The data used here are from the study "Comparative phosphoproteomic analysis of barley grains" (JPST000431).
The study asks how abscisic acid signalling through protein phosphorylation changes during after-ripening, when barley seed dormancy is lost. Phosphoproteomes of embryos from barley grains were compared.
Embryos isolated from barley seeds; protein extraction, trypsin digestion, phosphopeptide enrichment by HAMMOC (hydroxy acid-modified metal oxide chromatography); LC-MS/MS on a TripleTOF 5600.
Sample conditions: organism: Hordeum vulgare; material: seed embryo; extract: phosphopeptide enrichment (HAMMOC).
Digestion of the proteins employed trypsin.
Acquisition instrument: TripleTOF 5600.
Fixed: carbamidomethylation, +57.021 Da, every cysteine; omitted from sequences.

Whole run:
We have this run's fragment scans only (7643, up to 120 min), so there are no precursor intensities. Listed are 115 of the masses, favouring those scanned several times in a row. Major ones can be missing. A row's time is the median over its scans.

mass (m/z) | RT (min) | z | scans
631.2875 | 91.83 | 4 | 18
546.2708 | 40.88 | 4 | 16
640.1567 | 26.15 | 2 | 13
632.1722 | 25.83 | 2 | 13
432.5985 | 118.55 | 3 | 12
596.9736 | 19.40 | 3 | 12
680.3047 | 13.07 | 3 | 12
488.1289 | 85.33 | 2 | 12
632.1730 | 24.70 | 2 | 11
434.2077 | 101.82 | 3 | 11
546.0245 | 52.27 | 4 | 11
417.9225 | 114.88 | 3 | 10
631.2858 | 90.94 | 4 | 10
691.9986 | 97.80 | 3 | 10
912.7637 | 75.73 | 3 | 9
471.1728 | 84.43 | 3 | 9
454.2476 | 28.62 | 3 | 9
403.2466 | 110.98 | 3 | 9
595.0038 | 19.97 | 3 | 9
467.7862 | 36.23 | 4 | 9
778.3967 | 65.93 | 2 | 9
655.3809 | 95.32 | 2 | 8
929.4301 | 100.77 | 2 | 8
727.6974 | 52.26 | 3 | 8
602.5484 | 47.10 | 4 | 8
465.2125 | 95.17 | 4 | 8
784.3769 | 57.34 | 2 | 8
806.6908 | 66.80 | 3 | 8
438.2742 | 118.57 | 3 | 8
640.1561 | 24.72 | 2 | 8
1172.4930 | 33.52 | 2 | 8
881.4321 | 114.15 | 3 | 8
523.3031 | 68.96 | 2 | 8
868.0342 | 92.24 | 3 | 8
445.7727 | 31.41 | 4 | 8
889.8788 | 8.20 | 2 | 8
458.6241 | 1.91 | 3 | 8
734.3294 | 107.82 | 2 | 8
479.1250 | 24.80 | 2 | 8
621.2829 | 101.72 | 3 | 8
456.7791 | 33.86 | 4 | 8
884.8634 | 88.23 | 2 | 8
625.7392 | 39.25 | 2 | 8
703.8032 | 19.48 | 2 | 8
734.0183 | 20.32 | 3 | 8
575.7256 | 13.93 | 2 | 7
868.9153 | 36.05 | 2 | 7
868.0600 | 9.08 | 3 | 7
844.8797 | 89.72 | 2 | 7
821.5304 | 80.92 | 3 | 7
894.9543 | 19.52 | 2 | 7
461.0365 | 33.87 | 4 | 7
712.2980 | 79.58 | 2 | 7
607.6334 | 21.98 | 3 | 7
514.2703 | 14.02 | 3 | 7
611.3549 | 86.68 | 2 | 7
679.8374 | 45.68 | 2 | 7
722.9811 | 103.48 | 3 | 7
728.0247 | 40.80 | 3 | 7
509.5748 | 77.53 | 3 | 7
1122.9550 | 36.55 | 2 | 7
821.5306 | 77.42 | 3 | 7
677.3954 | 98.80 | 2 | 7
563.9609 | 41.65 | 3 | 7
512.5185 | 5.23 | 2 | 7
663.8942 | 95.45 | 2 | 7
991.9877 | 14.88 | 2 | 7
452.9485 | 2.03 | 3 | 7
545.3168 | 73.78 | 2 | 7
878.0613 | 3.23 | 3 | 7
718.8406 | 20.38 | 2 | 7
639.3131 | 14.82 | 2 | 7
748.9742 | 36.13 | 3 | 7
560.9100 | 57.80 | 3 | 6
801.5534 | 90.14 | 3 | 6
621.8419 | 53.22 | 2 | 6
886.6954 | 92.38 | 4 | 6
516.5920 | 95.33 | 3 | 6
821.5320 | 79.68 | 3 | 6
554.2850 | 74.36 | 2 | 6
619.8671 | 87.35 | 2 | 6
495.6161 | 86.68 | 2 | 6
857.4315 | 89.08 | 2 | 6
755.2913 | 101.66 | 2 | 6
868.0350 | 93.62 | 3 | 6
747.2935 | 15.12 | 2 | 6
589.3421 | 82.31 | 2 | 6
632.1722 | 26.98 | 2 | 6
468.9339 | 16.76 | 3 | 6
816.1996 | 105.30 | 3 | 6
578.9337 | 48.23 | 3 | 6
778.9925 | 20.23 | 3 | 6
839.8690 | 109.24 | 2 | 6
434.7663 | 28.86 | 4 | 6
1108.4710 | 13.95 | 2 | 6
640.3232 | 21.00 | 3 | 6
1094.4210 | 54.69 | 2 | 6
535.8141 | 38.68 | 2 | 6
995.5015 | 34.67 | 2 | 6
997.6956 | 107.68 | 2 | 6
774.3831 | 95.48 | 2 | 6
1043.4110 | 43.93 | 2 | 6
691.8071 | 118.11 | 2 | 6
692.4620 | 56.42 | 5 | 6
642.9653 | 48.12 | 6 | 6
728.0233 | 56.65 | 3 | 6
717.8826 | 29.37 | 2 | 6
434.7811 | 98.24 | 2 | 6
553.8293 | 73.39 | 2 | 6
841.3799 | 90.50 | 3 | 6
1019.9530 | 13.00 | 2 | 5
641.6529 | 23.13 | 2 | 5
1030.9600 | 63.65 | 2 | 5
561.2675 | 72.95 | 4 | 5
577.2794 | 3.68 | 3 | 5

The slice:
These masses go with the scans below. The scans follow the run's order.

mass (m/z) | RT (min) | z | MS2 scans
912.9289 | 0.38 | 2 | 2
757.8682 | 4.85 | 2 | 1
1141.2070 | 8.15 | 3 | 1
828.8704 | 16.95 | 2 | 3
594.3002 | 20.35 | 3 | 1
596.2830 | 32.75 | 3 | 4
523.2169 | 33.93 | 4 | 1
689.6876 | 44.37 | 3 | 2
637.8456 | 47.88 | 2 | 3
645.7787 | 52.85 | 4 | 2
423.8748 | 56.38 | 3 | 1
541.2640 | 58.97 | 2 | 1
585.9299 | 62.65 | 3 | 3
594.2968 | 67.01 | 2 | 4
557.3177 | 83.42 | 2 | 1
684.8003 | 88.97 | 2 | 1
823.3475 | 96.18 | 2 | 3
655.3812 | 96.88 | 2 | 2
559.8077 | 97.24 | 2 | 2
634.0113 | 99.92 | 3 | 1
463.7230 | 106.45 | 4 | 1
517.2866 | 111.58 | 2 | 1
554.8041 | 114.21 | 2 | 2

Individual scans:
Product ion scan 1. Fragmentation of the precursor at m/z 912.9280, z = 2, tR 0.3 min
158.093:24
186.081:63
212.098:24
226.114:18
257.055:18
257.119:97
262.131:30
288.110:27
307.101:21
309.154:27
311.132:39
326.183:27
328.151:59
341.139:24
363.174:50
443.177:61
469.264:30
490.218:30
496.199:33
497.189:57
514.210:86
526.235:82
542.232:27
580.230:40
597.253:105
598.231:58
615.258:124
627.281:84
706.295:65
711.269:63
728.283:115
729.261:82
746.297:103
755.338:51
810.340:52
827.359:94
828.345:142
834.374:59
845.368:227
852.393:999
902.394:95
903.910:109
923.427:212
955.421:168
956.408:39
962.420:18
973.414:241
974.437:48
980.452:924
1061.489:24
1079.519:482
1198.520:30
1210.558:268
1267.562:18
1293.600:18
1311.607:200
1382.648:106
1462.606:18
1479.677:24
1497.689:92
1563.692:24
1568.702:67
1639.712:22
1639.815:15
Interpreted peaks: 158.09 a2, 186.08 b2, 226.11 internal GAP, 257.12 b3, 262.13 y2, 311.13 b4-NH3, 328.15 b4, 443.18 b5, 496.20 b6-H2O, 497.19 b6-NH3, 514.21 b6, 526.24 y4, 597.25 b7-H2O, 598.23 b7-NH3, 615.26 b7, 627.28 y5, 728.28 b8-H2O, 746.30 b8, 755.34 y7, 827.36 b9-H2O, 828.35 b9-NH3, 834.37 y8-H2O, 845.37 b9, 852.39 y8, 902.39 b10, 903.91 prec-H2O^2, 923.43 y9, 955.42 b11-H2O, 956.41 b11-NH3, 973.41 b11, 980.45 y10, 1079.52 y11, 1198.52 b14, 1210.56 y12, 1293.60 y13-H2O, 1311.61 y13, 1382.65 y14, 1479.68 y15-H2O, 1497.69 y15, 1563.69 b17, 1568.70 y16
Putative IDs:
1. NAAADATMVGAPGATYTDK, probability 99%

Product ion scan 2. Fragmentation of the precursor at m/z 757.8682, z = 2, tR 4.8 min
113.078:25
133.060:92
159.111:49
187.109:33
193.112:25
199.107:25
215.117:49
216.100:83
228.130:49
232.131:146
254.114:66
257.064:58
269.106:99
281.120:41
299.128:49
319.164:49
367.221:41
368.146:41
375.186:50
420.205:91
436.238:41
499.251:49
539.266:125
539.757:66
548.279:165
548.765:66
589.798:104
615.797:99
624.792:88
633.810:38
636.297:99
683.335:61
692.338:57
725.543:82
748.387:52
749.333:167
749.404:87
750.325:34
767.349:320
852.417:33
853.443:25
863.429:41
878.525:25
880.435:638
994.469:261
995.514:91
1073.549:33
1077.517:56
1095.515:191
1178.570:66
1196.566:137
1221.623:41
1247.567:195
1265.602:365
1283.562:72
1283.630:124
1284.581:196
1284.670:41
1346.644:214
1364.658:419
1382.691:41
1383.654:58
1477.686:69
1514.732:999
Interpreted peaks: 133.06 y1, 159.11 internal SV-CO, 187.11 internal SV, 232.13 y2, 269.11 b2, 319.16 y3, 420.21 y4, 539.27 b11-H2O^2, 539.76 b11-NH3^2, 683.34 b14-NH3^2, 748.39 y7, 749.33 b8-H2O, 767.35 b8, 880.44 b9, 994.47 b10, 1077.52 b11-H2O, 1095.52 b11, 1178.57 b12-H2O, 1196.57 b12, 1265.60 b13-H2O, 1283.63 b13, 1364.66 b14-H2O, 1382.69 b14, 1514.73 prec
Putative IDs:
1. HMGPGSSIINTTSVN, probability 99%

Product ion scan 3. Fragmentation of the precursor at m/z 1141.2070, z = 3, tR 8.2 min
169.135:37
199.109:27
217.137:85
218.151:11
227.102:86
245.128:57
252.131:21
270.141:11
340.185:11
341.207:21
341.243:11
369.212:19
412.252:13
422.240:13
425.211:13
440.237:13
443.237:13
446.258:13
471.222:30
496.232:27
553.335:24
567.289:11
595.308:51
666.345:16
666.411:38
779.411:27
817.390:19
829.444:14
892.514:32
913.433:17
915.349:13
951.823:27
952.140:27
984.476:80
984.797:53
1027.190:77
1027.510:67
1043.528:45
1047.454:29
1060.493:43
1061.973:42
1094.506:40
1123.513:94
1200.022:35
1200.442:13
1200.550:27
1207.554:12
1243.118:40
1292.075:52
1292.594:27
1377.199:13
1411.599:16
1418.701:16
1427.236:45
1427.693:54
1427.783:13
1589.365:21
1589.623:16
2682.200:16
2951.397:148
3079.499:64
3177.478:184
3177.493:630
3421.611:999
Interpreted peaks: 217.14 a2, 227.10 internal PE, 245.13 b2, 252.13 internal PTA-H2O, 270.14 internal PTA, 369.21 internal PTAV, 446.26 y4, 471.22 b4, 553.34 internal PTAVAL, 595.31 internal PEPTAV, 817.39 y8-H3PO4, 913.43 y16-H3PO4^2, 915.35 y8, 1061.97 y18^2, 1094.51 y19-H3PO4^2, 1200.02 y20^2, 1207.55 y21-H3PO4^2, 1243.12 y22-H3PO4^2, 1292.08 y22^2, 1411.60 y12, 1427.69 y25^2, 2682.20 y23, 2951.40 y26, 3079.50 y28-H3PO4, 3177.48 y28, 3177.49 b29-H3PO4
Putative IDs:
1. LMPEPTAVALLYAQQQQQLMHDNMGS[+79.9663]GIEK, probability 90%

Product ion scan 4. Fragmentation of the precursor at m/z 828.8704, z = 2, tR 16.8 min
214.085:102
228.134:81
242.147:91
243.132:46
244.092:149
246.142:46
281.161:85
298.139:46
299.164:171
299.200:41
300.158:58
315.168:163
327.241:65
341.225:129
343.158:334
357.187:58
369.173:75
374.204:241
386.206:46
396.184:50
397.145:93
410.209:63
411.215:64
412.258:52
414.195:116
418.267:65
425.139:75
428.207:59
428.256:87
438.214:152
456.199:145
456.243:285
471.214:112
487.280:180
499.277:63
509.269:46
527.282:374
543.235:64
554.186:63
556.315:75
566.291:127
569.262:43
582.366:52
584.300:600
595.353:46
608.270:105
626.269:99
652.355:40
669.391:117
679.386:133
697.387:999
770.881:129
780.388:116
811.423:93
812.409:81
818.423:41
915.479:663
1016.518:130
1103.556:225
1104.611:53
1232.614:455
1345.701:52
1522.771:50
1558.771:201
Interpreted peaks: 214.09 b3-H3PO4, 298.14 internal PAE, 300.16 internal GIE, 418.27 y4, 425.14 b4, 543.24 b6-H3PO4, 554.19 b5, 818.42 y8, 915.48 y9, 1016.52 y10, 1103.56 y11, 1232.61 y12, 1345.70 y13
Putative IDs:
1. S[+79.9663]SGIESTPAEAEALSK, probability 80%
2. SS[+79.9663]GIESTPAEAEALSK, probability 10%

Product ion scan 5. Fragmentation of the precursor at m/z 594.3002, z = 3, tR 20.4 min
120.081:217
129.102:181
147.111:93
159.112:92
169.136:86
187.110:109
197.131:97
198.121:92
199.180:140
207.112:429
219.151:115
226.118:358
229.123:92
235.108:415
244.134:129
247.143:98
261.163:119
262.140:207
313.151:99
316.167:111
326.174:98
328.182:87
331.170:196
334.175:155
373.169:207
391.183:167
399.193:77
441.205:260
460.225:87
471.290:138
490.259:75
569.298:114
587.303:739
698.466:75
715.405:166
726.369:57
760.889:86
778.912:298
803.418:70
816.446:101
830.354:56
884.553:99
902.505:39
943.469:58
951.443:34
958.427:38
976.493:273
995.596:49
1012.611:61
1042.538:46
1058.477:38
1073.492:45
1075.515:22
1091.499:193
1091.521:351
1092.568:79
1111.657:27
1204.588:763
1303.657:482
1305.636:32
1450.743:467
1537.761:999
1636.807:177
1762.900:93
Interpreted peaks: 120.08 Imm-F, 129.10 y1-H2O, 147.11 y1, 159.11 internal SV-CO, 169.14 internal PV-CO, 187.11 internal SV, 197.13 internal PV, 207.11 internal SF-CO, 219.15 internal FV-CO, 226.12 b3-H2O, 235.11 internal SF, 244.13 b3, 247.14 internal FV, 262.14 y2, 313.15 b4-H2O, 316.17 internal VSF-H2O, 326.17 internal PVE, 334.18 internal VSF, 373.17 y3-H2O, 391.18 y3, 460.23 b5-H2O, 490.26 y4, 569.30 y5-H2O, 587.30 y5, 715.41 y6, 816.45 y7, 976.49 y8, 1073.49 y9-H2O, 1091.50 y9, 1204.59 y10, 1303.66 y11, 1450.74 y12, 1537.76 y13, 1636.81 y14
Putative IDs:
1. GSVSFVIDCTKPVEDK, probability 99%

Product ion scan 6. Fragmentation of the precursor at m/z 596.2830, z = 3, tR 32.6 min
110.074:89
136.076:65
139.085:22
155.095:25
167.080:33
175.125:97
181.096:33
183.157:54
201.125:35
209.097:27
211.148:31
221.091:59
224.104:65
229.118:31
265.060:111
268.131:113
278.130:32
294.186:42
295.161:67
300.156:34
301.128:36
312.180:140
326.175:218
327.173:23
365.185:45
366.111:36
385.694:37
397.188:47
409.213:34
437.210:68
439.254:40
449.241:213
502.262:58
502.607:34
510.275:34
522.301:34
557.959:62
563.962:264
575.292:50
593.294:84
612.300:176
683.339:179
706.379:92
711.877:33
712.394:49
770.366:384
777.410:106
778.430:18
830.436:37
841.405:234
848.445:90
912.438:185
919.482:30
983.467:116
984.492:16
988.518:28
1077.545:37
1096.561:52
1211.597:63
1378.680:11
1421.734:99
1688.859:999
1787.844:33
Interpreted peaks: 136.08 Imm-Y, 167.08 b2-H3PO4, 201.13 internal LD-CO, 229.12 internal LD, 265.06 b2, 268.13 b3-H3PO4, 300.16 internal DLA, 301.13 internal YH, 312.18 y2, 326.18 internal PLD, 365.19 b4-H3PO4, 366.11 b3, 385.69 y6^2, 439.25 internal PLDL, 449.24 y3, 593.29 b6-H3PO4, 612.30 y4, 683.34 y5, 706.38 b7-H3PO4, 770.37 y6, 777.41 b8-H3PO4, 841.41 y7, 848.45 b9-H3PO4, 912.44 y8, 919.48 b10-H3PO4, 983.47 y9, 1077.55 b12-H3PO4, 1096.56 y10, 1211.60 y11, 1421.73 y13
Putative IDs:
1. S[+79.9663]PTPLDLAAASAYHHR, probability 98%

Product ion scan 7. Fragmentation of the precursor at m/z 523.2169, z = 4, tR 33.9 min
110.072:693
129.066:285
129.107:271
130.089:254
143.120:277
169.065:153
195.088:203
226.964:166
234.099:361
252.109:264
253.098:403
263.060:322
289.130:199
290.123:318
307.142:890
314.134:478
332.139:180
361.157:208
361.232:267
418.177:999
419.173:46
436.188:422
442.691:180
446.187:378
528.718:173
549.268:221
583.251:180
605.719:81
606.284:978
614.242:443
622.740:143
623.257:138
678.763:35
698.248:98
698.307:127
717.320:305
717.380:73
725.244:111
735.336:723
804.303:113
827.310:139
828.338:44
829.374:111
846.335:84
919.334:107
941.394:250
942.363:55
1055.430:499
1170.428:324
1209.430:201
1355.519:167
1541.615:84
Interpreted peaks: 110.07 Imm-H, 195.09 b6^3, 234.10 b3-H2O, 252.11 b3, 289.13 y2-H2O, 307.14 y2, 418.18 y3-H2O, 436.19 y3, 446.19 b5, 549.27 y4, 583.25 b6, 605.72 b13-NH3^2, 606.28 y5, 623.26 y12-H2O^2, 717.32 y6-H2O, 735.34 y6, 827.31 b8, 1170.43 b12, 1209.43 b13-H2O, 1355.52 b14
Putative IDs:
1. GGHGHHDEGGNDGQEGIECK, probability 99%

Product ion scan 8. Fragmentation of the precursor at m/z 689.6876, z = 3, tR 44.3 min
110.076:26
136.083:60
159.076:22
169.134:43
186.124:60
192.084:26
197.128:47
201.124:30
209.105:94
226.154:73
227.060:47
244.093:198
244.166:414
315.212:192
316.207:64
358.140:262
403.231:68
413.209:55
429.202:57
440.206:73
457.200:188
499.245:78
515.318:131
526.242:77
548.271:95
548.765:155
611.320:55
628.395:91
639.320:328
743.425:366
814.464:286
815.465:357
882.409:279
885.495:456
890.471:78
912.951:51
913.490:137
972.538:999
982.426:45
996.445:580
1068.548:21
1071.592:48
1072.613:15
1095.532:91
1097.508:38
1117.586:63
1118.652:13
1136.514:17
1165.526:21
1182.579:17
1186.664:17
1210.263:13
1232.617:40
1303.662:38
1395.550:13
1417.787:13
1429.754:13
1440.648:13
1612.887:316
Interpreted peaks: 159.08 internal SA, 201.12 internal LS, 209.11 b2, 226.15 y2-H2O, 244.09 internal N[+0.9840]GA, 244.17 y2, 515.32 y5, 526.24 b5, 548.27 b11^2, 628.40 y6, 639.32 b6, 743.43 y7, 814.46 y8, 882.41 b9, 885.50 y9, 972.54 y10, 996.45 b10, 1071.59 y11, 1095.53 b11, 1165.53 b12-NH3
Putative IDs:
1. AHGPYIN[+0.9840]GANVSAADLSLAPK, probability 95%

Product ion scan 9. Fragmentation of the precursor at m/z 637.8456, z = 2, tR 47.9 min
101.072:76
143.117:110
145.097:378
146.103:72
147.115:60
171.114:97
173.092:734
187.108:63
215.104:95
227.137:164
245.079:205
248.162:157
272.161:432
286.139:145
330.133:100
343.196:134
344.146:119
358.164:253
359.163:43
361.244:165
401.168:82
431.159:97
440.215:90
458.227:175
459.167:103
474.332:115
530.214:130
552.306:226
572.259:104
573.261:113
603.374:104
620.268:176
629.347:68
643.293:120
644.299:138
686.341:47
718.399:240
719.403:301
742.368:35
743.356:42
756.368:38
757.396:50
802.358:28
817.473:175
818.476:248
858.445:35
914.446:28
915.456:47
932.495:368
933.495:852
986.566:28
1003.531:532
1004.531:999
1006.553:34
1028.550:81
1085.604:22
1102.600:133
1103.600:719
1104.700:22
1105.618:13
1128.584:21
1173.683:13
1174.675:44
Interpreted peaks: 145.10 a2, 147.12 y1, 173.09 b2, 248.16 y2, 272.16 b3, 286.14 internal VAD, 330.13 internal DVD, 343.20 b4, 344.15 internal VDE, 358.16 internal DEL, 361.24 y3, 401.17 internal ADVD, 440.22 b5-H2O, 458.23 b5, 474.33 y4, 603.37 y5, 718.40 y6, 817.47 y7, 914.45 b9, 915.46 y8-NH3, 932.50 y8, 1003.53 y9, 1102.60 y10, 1128.58 b11
Putative IDs:
1. TAVADVDELITK, probability 99%

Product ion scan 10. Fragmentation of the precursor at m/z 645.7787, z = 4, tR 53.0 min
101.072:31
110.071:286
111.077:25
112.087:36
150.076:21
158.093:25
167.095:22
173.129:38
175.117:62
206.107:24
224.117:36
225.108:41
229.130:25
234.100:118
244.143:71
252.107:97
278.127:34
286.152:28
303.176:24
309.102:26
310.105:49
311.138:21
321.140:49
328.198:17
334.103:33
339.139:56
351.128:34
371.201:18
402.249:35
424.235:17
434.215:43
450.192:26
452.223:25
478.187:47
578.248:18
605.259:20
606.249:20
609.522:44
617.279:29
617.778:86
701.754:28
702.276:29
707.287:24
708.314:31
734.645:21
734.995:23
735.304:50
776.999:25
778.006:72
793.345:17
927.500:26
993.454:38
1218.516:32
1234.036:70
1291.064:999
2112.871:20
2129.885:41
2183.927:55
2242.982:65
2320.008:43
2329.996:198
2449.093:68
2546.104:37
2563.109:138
Interpreted peaks: none made
Putative IDs: not identified

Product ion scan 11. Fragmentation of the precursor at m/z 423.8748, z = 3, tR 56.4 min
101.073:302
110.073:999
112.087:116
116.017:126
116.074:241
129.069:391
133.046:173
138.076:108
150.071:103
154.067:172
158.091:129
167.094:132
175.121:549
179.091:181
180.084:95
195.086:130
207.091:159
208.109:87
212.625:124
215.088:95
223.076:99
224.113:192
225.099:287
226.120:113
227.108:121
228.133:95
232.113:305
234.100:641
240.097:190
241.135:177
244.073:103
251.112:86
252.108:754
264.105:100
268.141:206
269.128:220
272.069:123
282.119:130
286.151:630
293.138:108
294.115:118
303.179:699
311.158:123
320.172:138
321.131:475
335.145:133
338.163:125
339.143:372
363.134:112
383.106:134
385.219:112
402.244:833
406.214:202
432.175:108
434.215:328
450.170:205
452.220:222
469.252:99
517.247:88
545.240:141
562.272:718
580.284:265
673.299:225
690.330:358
Interpreted peaks: 110.07 Imm-H, 112.09 Imm-R-NH3, 158.09 y1-NH3, 167.09 internal GH-CO, 175.12 y1, 195.09 internal GH, 224.11 a3, 225.10 internal HS, 228.13 internal VQ, 234.10 b3-H2O, 252.11 b3, 282.12 internal GHS, 286.15 y2-NH3, 303.18 y2, 321.13 b4-H2O, 339.14 b4, 385.22 y3-NH3, 402.24 y3, 434.22 b5-H2O, 452.22 b5, 545.24 y4-NH3, 562.27 y4, 580.28 b6, 673.30 y5-NH3, 690.33 y5
Putative IDs:
1. GGHSLQQCVQR, probability 99%

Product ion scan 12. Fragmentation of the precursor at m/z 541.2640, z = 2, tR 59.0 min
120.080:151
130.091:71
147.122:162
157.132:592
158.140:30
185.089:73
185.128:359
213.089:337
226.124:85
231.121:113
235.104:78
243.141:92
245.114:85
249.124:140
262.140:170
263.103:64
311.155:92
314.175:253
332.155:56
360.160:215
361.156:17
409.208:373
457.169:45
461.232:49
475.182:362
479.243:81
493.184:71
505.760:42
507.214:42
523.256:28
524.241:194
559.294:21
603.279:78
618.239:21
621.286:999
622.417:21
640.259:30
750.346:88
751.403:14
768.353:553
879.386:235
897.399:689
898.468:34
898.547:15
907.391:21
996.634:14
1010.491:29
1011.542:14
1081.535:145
Interpreted peaks: 120.08 Imm-F, 157.13 a2, 185.13 b2, 245.11 y2-NH3, 262.14 y2, 263.10 internal DF, 314.18 b3, 409.21 y3, 461.23 b4, 475.18 internal PDFD, 507.21 y4-NH3, 524.24 y4, 603.28 y5-H2O, 621.29 y5, 750.35 y6-H2O, 768.35 y6, 879.39 y7-H2O, 897.40 y7, 1010.49 y8
Putative IDs:
1. ALEFPDFDK, probability 99%

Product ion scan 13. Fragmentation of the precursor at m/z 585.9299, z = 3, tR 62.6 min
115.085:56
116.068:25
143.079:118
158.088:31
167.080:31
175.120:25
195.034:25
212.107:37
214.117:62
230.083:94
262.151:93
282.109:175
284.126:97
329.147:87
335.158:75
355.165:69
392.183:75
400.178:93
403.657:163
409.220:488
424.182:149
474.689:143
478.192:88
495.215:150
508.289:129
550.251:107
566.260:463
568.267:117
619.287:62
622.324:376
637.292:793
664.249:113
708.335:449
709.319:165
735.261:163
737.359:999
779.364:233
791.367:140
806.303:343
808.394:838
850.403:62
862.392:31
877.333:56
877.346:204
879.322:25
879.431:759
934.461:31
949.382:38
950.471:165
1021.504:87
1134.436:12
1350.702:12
Interpreted peaks: 115.09 a2, 175.12 y1, 214.12 internal NV, 262.15 y2, 284.13 internal PDA, 329.15 internal DNV, 409.22 y3, 424.18 b5-H3PO4, 495.22 b6-H3PO4, 508.29 y4, 566.26 b7-H3PO4, 622.32 y5, 637.29 b8-H3PO4, 708.34 b9-H3PO4, 735.26 b8, 737.36 y6, 779.36 b10-H3PO4, 791.37 y7-NH3, 806.30 b9, 808.39 y7, 850.40 b11-H3PO4, 877.35 b10, 879.43 y8, 950.47 y9, 1021.50 y10, 1134.44 b13
Putative IDs:
1. AAS[+79.9663]PDAAAAAAADNVFSR, probability 99%

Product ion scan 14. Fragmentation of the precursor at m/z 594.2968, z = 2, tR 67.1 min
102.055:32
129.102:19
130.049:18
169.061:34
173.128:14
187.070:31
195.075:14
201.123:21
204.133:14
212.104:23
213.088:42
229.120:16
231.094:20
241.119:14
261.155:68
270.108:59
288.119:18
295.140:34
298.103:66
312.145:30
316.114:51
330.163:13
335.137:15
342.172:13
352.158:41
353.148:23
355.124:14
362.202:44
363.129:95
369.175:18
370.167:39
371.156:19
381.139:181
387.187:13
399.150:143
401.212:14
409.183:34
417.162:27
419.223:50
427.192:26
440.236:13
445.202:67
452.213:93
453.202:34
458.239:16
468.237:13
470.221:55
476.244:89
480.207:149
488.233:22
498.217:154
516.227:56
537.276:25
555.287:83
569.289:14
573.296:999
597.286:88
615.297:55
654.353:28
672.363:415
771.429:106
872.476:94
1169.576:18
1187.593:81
Interpreted peaks: 102.06 a1, 129.10 y1-H2O, 169.06 b2-H2O, 173.13 internal TV-CO, 187.07 b2, 201.12 internal TV, 204.13 y2, 212.10 internal PGG, 213.09 internal ET-H2O, 231.09 internal ET, 261.16 y3, 288.12 a3, 298.10 b3-H2O, 316.11 b3, 330.16 internal ETV, 362.20 y4, 387.19 internal GETV, 399.15 b4-H2O, 401.21 y5-H2O, 417.16 b4, 419.22 y5, 427.19 internal PGGTGG, 458.24 y6-H2O, 476.24 y6, 488.23 a5, 498.22 b5-H2O, 516.23 b5, 555.29 y7-H2O, 573.30 y7, 597.29 b6-H2O, 615.30 b6, 654.35 y8-H2O, 672.36 y8, 771.43 y9, 872.48 y10
Putative IDs:
1. EGETVVPGGTGGK, probability 99%

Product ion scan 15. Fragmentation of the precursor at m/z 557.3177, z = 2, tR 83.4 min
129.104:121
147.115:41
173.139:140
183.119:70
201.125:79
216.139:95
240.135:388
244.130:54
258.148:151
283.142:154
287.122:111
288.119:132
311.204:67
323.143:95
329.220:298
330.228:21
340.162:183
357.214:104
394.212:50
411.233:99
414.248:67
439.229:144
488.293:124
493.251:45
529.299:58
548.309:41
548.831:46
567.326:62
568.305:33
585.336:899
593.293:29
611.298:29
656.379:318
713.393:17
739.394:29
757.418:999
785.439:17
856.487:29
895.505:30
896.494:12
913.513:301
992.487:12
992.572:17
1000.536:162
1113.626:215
Interpreted peaks: 129.10 y1-H2O, 147.12 y1, 201.13 b2, 240.14 b3-H2O, 244.13 internal SGV, 258.15 b3, 283.14 internal PGQ, 329.22 a4, 340.16 internal PGQG, 357.21 b4, 439.23 internal PGQGV, 529.30 b6, 548.31 prec-H2O^2, 568.31 y6-NH3, 585.34 y6, 656.38 y7, 757.42 y8, 856.49 y9, 895.51 y10-H2O, 896.49 y10-NH3, 913.51 y10, 1000.54 y11, 1113.63 prec
Putative IDs:
1. LSGVTAPGQGVK, probability 99%

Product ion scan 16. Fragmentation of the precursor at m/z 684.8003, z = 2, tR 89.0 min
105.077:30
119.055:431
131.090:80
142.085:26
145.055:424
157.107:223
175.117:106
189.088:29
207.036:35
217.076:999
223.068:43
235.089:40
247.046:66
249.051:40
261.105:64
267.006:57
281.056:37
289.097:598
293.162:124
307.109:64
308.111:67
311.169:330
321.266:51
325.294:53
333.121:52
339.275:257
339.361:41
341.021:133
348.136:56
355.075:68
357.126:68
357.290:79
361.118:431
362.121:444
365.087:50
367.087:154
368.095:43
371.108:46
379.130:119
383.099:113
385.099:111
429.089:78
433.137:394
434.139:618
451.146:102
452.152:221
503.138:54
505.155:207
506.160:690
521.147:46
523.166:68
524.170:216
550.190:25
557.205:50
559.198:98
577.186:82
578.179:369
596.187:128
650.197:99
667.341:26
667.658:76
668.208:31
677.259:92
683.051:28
Interpreted peaks: none made
Putative IDs: unknown

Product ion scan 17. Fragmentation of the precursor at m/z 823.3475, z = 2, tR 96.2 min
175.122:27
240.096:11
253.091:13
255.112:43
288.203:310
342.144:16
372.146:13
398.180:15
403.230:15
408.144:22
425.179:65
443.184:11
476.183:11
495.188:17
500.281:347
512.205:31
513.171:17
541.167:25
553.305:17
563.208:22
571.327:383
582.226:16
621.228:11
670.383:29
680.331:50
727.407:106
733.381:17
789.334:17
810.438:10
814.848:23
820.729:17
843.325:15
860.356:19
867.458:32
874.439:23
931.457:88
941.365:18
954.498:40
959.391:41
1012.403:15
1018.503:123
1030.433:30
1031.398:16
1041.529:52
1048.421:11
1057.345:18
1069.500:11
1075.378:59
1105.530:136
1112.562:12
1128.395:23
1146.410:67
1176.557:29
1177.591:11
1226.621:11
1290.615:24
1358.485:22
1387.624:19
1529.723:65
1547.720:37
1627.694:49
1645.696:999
Interpreted peaks: 175.12 y1, 288.20 y2, 372.15 b4-H3PO4, 403.23 y3, 443.18 b5-H3PO4, 500.28 y4, 513.17 a5, 541.17 b5, 553.31 y5-H2O, 571.33 y5, 670.38 y6, 680.33 y14-H3PO4^2, 727.41 y7, 814.85 prec-NH3^2, 874.44 y8, 931.46 y9, 954.50 y10-CH4SO, 1018.50 y10, 1041.53 y11-CH4SO, 1048.42 b12-H3PO4, 1057.35 b11-H2O, 1075.38 b11, 1105.53 y11, 1112.56 y12-CH4SO, 1128.40 b12-H2O, 1146.41 b12, 1176.56 y12, 1290.62 y13, 1358.49 b14, 1645.70 prec
Putative IDs:
1. TSS[+79.9663]NASSGM[+15.9949]GVAPDIR, probability 45%
2. T[+79.9663]SSNASSGM[+15.9949]GVAPDIR, probability 25%
3. TS[+79.9663]SNASSGM[+15.9949]GVAPDIR, probability 25%

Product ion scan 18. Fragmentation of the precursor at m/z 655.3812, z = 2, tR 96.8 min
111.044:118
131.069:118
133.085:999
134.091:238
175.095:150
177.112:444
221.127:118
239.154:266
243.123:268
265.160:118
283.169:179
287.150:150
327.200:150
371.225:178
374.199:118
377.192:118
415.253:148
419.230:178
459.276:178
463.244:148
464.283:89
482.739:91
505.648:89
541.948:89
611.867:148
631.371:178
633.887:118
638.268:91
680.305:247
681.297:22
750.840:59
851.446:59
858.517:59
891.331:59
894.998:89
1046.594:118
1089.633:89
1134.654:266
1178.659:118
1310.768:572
Interpreted peaks: none made
Putative IDs: unknown

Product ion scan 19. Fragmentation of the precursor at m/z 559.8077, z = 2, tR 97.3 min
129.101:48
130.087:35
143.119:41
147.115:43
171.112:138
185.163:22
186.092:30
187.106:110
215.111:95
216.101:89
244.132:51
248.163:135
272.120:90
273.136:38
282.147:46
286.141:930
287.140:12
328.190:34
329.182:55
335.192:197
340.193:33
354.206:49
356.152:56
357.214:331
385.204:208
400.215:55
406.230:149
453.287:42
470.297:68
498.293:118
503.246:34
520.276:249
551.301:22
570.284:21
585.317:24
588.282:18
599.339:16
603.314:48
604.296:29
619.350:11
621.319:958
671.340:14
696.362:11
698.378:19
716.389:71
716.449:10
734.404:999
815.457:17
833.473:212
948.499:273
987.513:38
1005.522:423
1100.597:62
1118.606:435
Interpreted peaks: 129.10 y1-H2O, 130.09 y1-NH3, 143.12 a2, 147.12 y1, 171.11 b2, 248.16 y2, 286.14 b3, 328.19 internal DVL, 329.18 internal LTN, 335.19 y3, 357.21 a4, 385.20 b4, 406.23 y4, 470.30 a5, 498.29 b5, 503.25 y5-NH3, 520.28 y5, 551.30 prec-NH3^2, 599.34 b6, 603.31 y6-H2O, 604.30 y6-NH3, 621.32 y6, 696.36 b7-NH3, 716.39 y7-H2O, 734.40 y7, 815.46 y8-H2O, 833.47 y8, 948.50 y9, 987.51 y10-H2O, 1005.52 y10, 1118.61 prec
Putative IDs:
1. LGDVLTNASTK, probability 99%

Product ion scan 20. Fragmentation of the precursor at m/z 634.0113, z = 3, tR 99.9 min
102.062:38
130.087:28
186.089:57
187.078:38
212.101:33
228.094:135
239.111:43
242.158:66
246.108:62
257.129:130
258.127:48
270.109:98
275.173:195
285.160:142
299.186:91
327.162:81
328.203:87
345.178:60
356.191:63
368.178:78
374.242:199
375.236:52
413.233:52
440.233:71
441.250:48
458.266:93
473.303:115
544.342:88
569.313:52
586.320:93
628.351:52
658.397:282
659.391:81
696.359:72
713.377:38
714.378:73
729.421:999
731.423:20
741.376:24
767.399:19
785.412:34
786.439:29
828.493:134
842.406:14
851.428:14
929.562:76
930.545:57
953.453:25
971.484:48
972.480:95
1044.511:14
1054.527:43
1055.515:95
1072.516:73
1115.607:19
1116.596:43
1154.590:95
Interpreted peaks: 130.09 y1-NH3, 186.09 internal AN, 228.09 b3-H2O, 246.11 b3, 275.17 y3, 327.16 b4-H2O, 345.18 b4, 356.19 internal VANA, 374.24 y4, 458.27 b5, 473.30 y5, 544.34 y6, 586.32 b6, 658.40 y7, 696.36 b7-H2O, 713.38 y15-NH3^2, 714.38 b7, 729.42 y8, 767.40 b8-H2O, 785.41 b8, 828.49 y9, 953.45 b10-H2O, 971.48 b10, 1054.53 b11-H2O, 1055.52 b11-NH3, 1072.52 b11, 1115.61 y12, 1154.59 b12-NH3
Putative IDs:
1. TGSVLQQAGETVANAVVGAK, probability 99%

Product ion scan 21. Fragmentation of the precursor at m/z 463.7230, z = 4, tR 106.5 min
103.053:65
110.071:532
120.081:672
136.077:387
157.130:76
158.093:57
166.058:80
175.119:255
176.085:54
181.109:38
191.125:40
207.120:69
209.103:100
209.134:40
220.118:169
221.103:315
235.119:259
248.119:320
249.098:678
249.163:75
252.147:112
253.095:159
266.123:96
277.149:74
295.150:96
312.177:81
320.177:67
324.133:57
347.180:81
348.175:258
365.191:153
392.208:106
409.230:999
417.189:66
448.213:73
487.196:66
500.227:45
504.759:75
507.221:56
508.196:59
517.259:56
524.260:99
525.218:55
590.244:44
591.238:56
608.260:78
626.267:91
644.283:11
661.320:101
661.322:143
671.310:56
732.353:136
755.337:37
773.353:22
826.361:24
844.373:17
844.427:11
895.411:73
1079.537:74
Interpreted peaks: 110.07 Imm-H, 120.08 Imm-F, 136.08 Imm-Y, 158.09 y1-NH3, 175.12 y1, 181.11 internal AH-CO, 209.10 internal AH, 235.12 internal PH, 248.12 b2-H2O, 249.10 b2-NH3, 253.10 internal HD, 266.12 b2, 295.15 y2-NH3, 312.18 y2, 347.18 b3-H2O, 365.19 b3, 392.21 y3-NH3, 409.23 y3, 448.21 y7^2, 487.20 internal YAHD, 504.76 y8^2, 507.22 b4-H2O, 508.20 b4-NH3, 524.26 y4, 525.22 b4, 608.26 b5-H2O, 626.27 b5, 644.28 y5-NH3, 661.32 y5, 732.35 y6, 755.34 b6-H2O, 773.35 b6, 826.36 b7-H2O, 844.37 b7, 895.41 y7, 1079.54 y9
Putative IDs:
1. QHVCTFALYAHDPHR, probability 99%

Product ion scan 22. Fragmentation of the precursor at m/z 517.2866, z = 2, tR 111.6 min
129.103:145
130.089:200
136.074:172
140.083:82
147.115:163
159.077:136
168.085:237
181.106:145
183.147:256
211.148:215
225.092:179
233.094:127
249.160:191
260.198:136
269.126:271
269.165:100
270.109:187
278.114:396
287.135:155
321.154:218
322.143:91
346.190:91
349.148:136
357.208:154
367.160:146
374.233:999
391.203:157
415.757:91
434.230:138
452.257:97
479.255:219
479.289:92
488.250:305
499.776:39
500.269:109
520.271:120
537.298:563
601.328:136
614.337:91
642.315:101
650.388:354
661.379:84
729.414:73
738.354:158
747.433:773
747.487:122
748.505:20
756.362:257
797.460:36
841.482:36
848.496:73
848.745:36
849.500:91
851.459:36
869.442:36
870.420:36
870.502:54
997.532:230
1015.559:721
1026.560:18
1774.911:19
Interpreted peaks: 129.10 y1-H2O, 136.07 Imm-Y, 147.12 y1, 159.08 internal GT, 260.20 y2, 269.13 b3-H2O, 270.11 b3-NH3, 278.11 internal YN, 287.14 b3, 357.21 y3-NH3, 367.16 b4-NH3, 374.23 y3, 479.26 b5-H2O, 488.25 internal PLYN, 520.27 y4-NH3, 537.30 y4, 642.32 b6-H2O, 650.39 y5, 747.43 y6, 756.36 b7-H2O, 848.50 y7, 869.44 b8-H2O, 870.42 b8-NH3
Putative IDs:
1. QGTPLYNIK, probability 99%

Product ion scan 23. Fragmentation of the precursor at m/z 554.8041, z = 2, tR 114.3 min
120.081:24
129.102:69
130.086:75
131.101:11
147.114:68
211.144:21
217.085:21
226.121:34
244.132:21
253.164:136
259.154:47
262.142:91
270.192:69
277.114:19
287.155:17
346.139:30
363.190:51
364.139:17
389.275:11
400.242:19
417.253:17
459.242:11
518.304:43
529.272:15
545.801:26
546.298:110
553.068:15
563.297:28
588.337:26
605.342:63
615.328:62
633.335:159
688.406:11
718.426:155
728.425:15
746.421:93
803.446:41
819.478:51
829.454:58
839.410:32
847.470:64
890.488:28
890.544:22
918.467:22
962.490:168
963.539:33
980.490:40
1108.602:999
Interpreted peaks: 120.08 Imm-F, 129.10 y1-H2O, 130.09 y1-NH3, 147.11 y1, 244.13 y2-H2O, 253.16 b2-NH3, 262.14 y2, 270.19 b2, 363.19 y3, 400.24 b3-NH3, 417.25 b3, 459.24 y4-NH3, 529.27 b4-NH3, 545.80 prec-H2O^2, 546.30 b4, 563.30 y5, 605.34 a5, 615.33 b5-H2O, 633.34 b5, 718.43 a6, 746.42 b6, 829.45 b7-H2O, 839.41 y7, 847.47 b7, 962.49 b8, 1108.60 prec
Putative IDs:
1. IRFESLTDK, probability 99%

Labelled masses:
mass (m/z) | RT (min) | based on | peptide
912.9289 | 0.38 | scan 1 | NAAADATMVGAPGATYTDK
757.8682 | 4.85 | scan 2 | HMGPGSSIINTTSVN
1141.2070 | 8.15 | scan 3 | LMPEPTAVALLYAQQQQQLMHDNMGS[+79.9663]GIEK
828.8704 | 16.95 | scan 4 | S[+79.9663]SGIESTPAEAEALSK (site uncertain)
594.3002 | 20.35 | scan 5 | GSVSFVIDCTKPVEDK
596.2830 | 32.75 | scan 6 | S[+79.9663]PTPLDLAAASAYHHR
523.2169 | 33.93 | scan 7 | GGHGHHDEGGNDGQEGIECK
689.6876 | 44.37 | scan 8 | AHGPYIN[+0.9840]GANVSAADLSLAPK
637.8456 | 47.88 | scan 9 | TAVADVDELITK
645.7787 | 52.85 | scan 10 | unassigned
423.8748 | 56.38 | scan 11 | GGHSLQQCVQR
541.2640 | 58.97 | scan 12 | ALEFPDFDK
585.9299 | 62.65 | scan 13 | AAS[+79.9663]PDAAAAAAADNVFSR
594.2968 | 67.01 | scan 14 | EGETVVPGGTGGK
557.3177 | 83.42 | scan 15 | LSGVTAPGQGVK
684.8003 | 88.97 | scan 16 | unassigned
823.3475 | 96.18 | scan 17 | TSS[+79.9663]NASSGM[+15.9949]GVAPDIR (site uncertain)
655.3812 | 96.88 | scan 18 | unassigned
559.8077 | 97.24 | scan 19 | LGDVLTNASTK
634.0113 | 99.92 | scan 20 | TGSVLQQAGETVANAVVGAK
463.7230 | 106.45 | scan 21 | QHVCTFALYAHDPHR
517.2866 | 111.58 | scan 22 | QGTPLYNIK
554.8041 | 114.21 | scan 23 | IRFESLTDK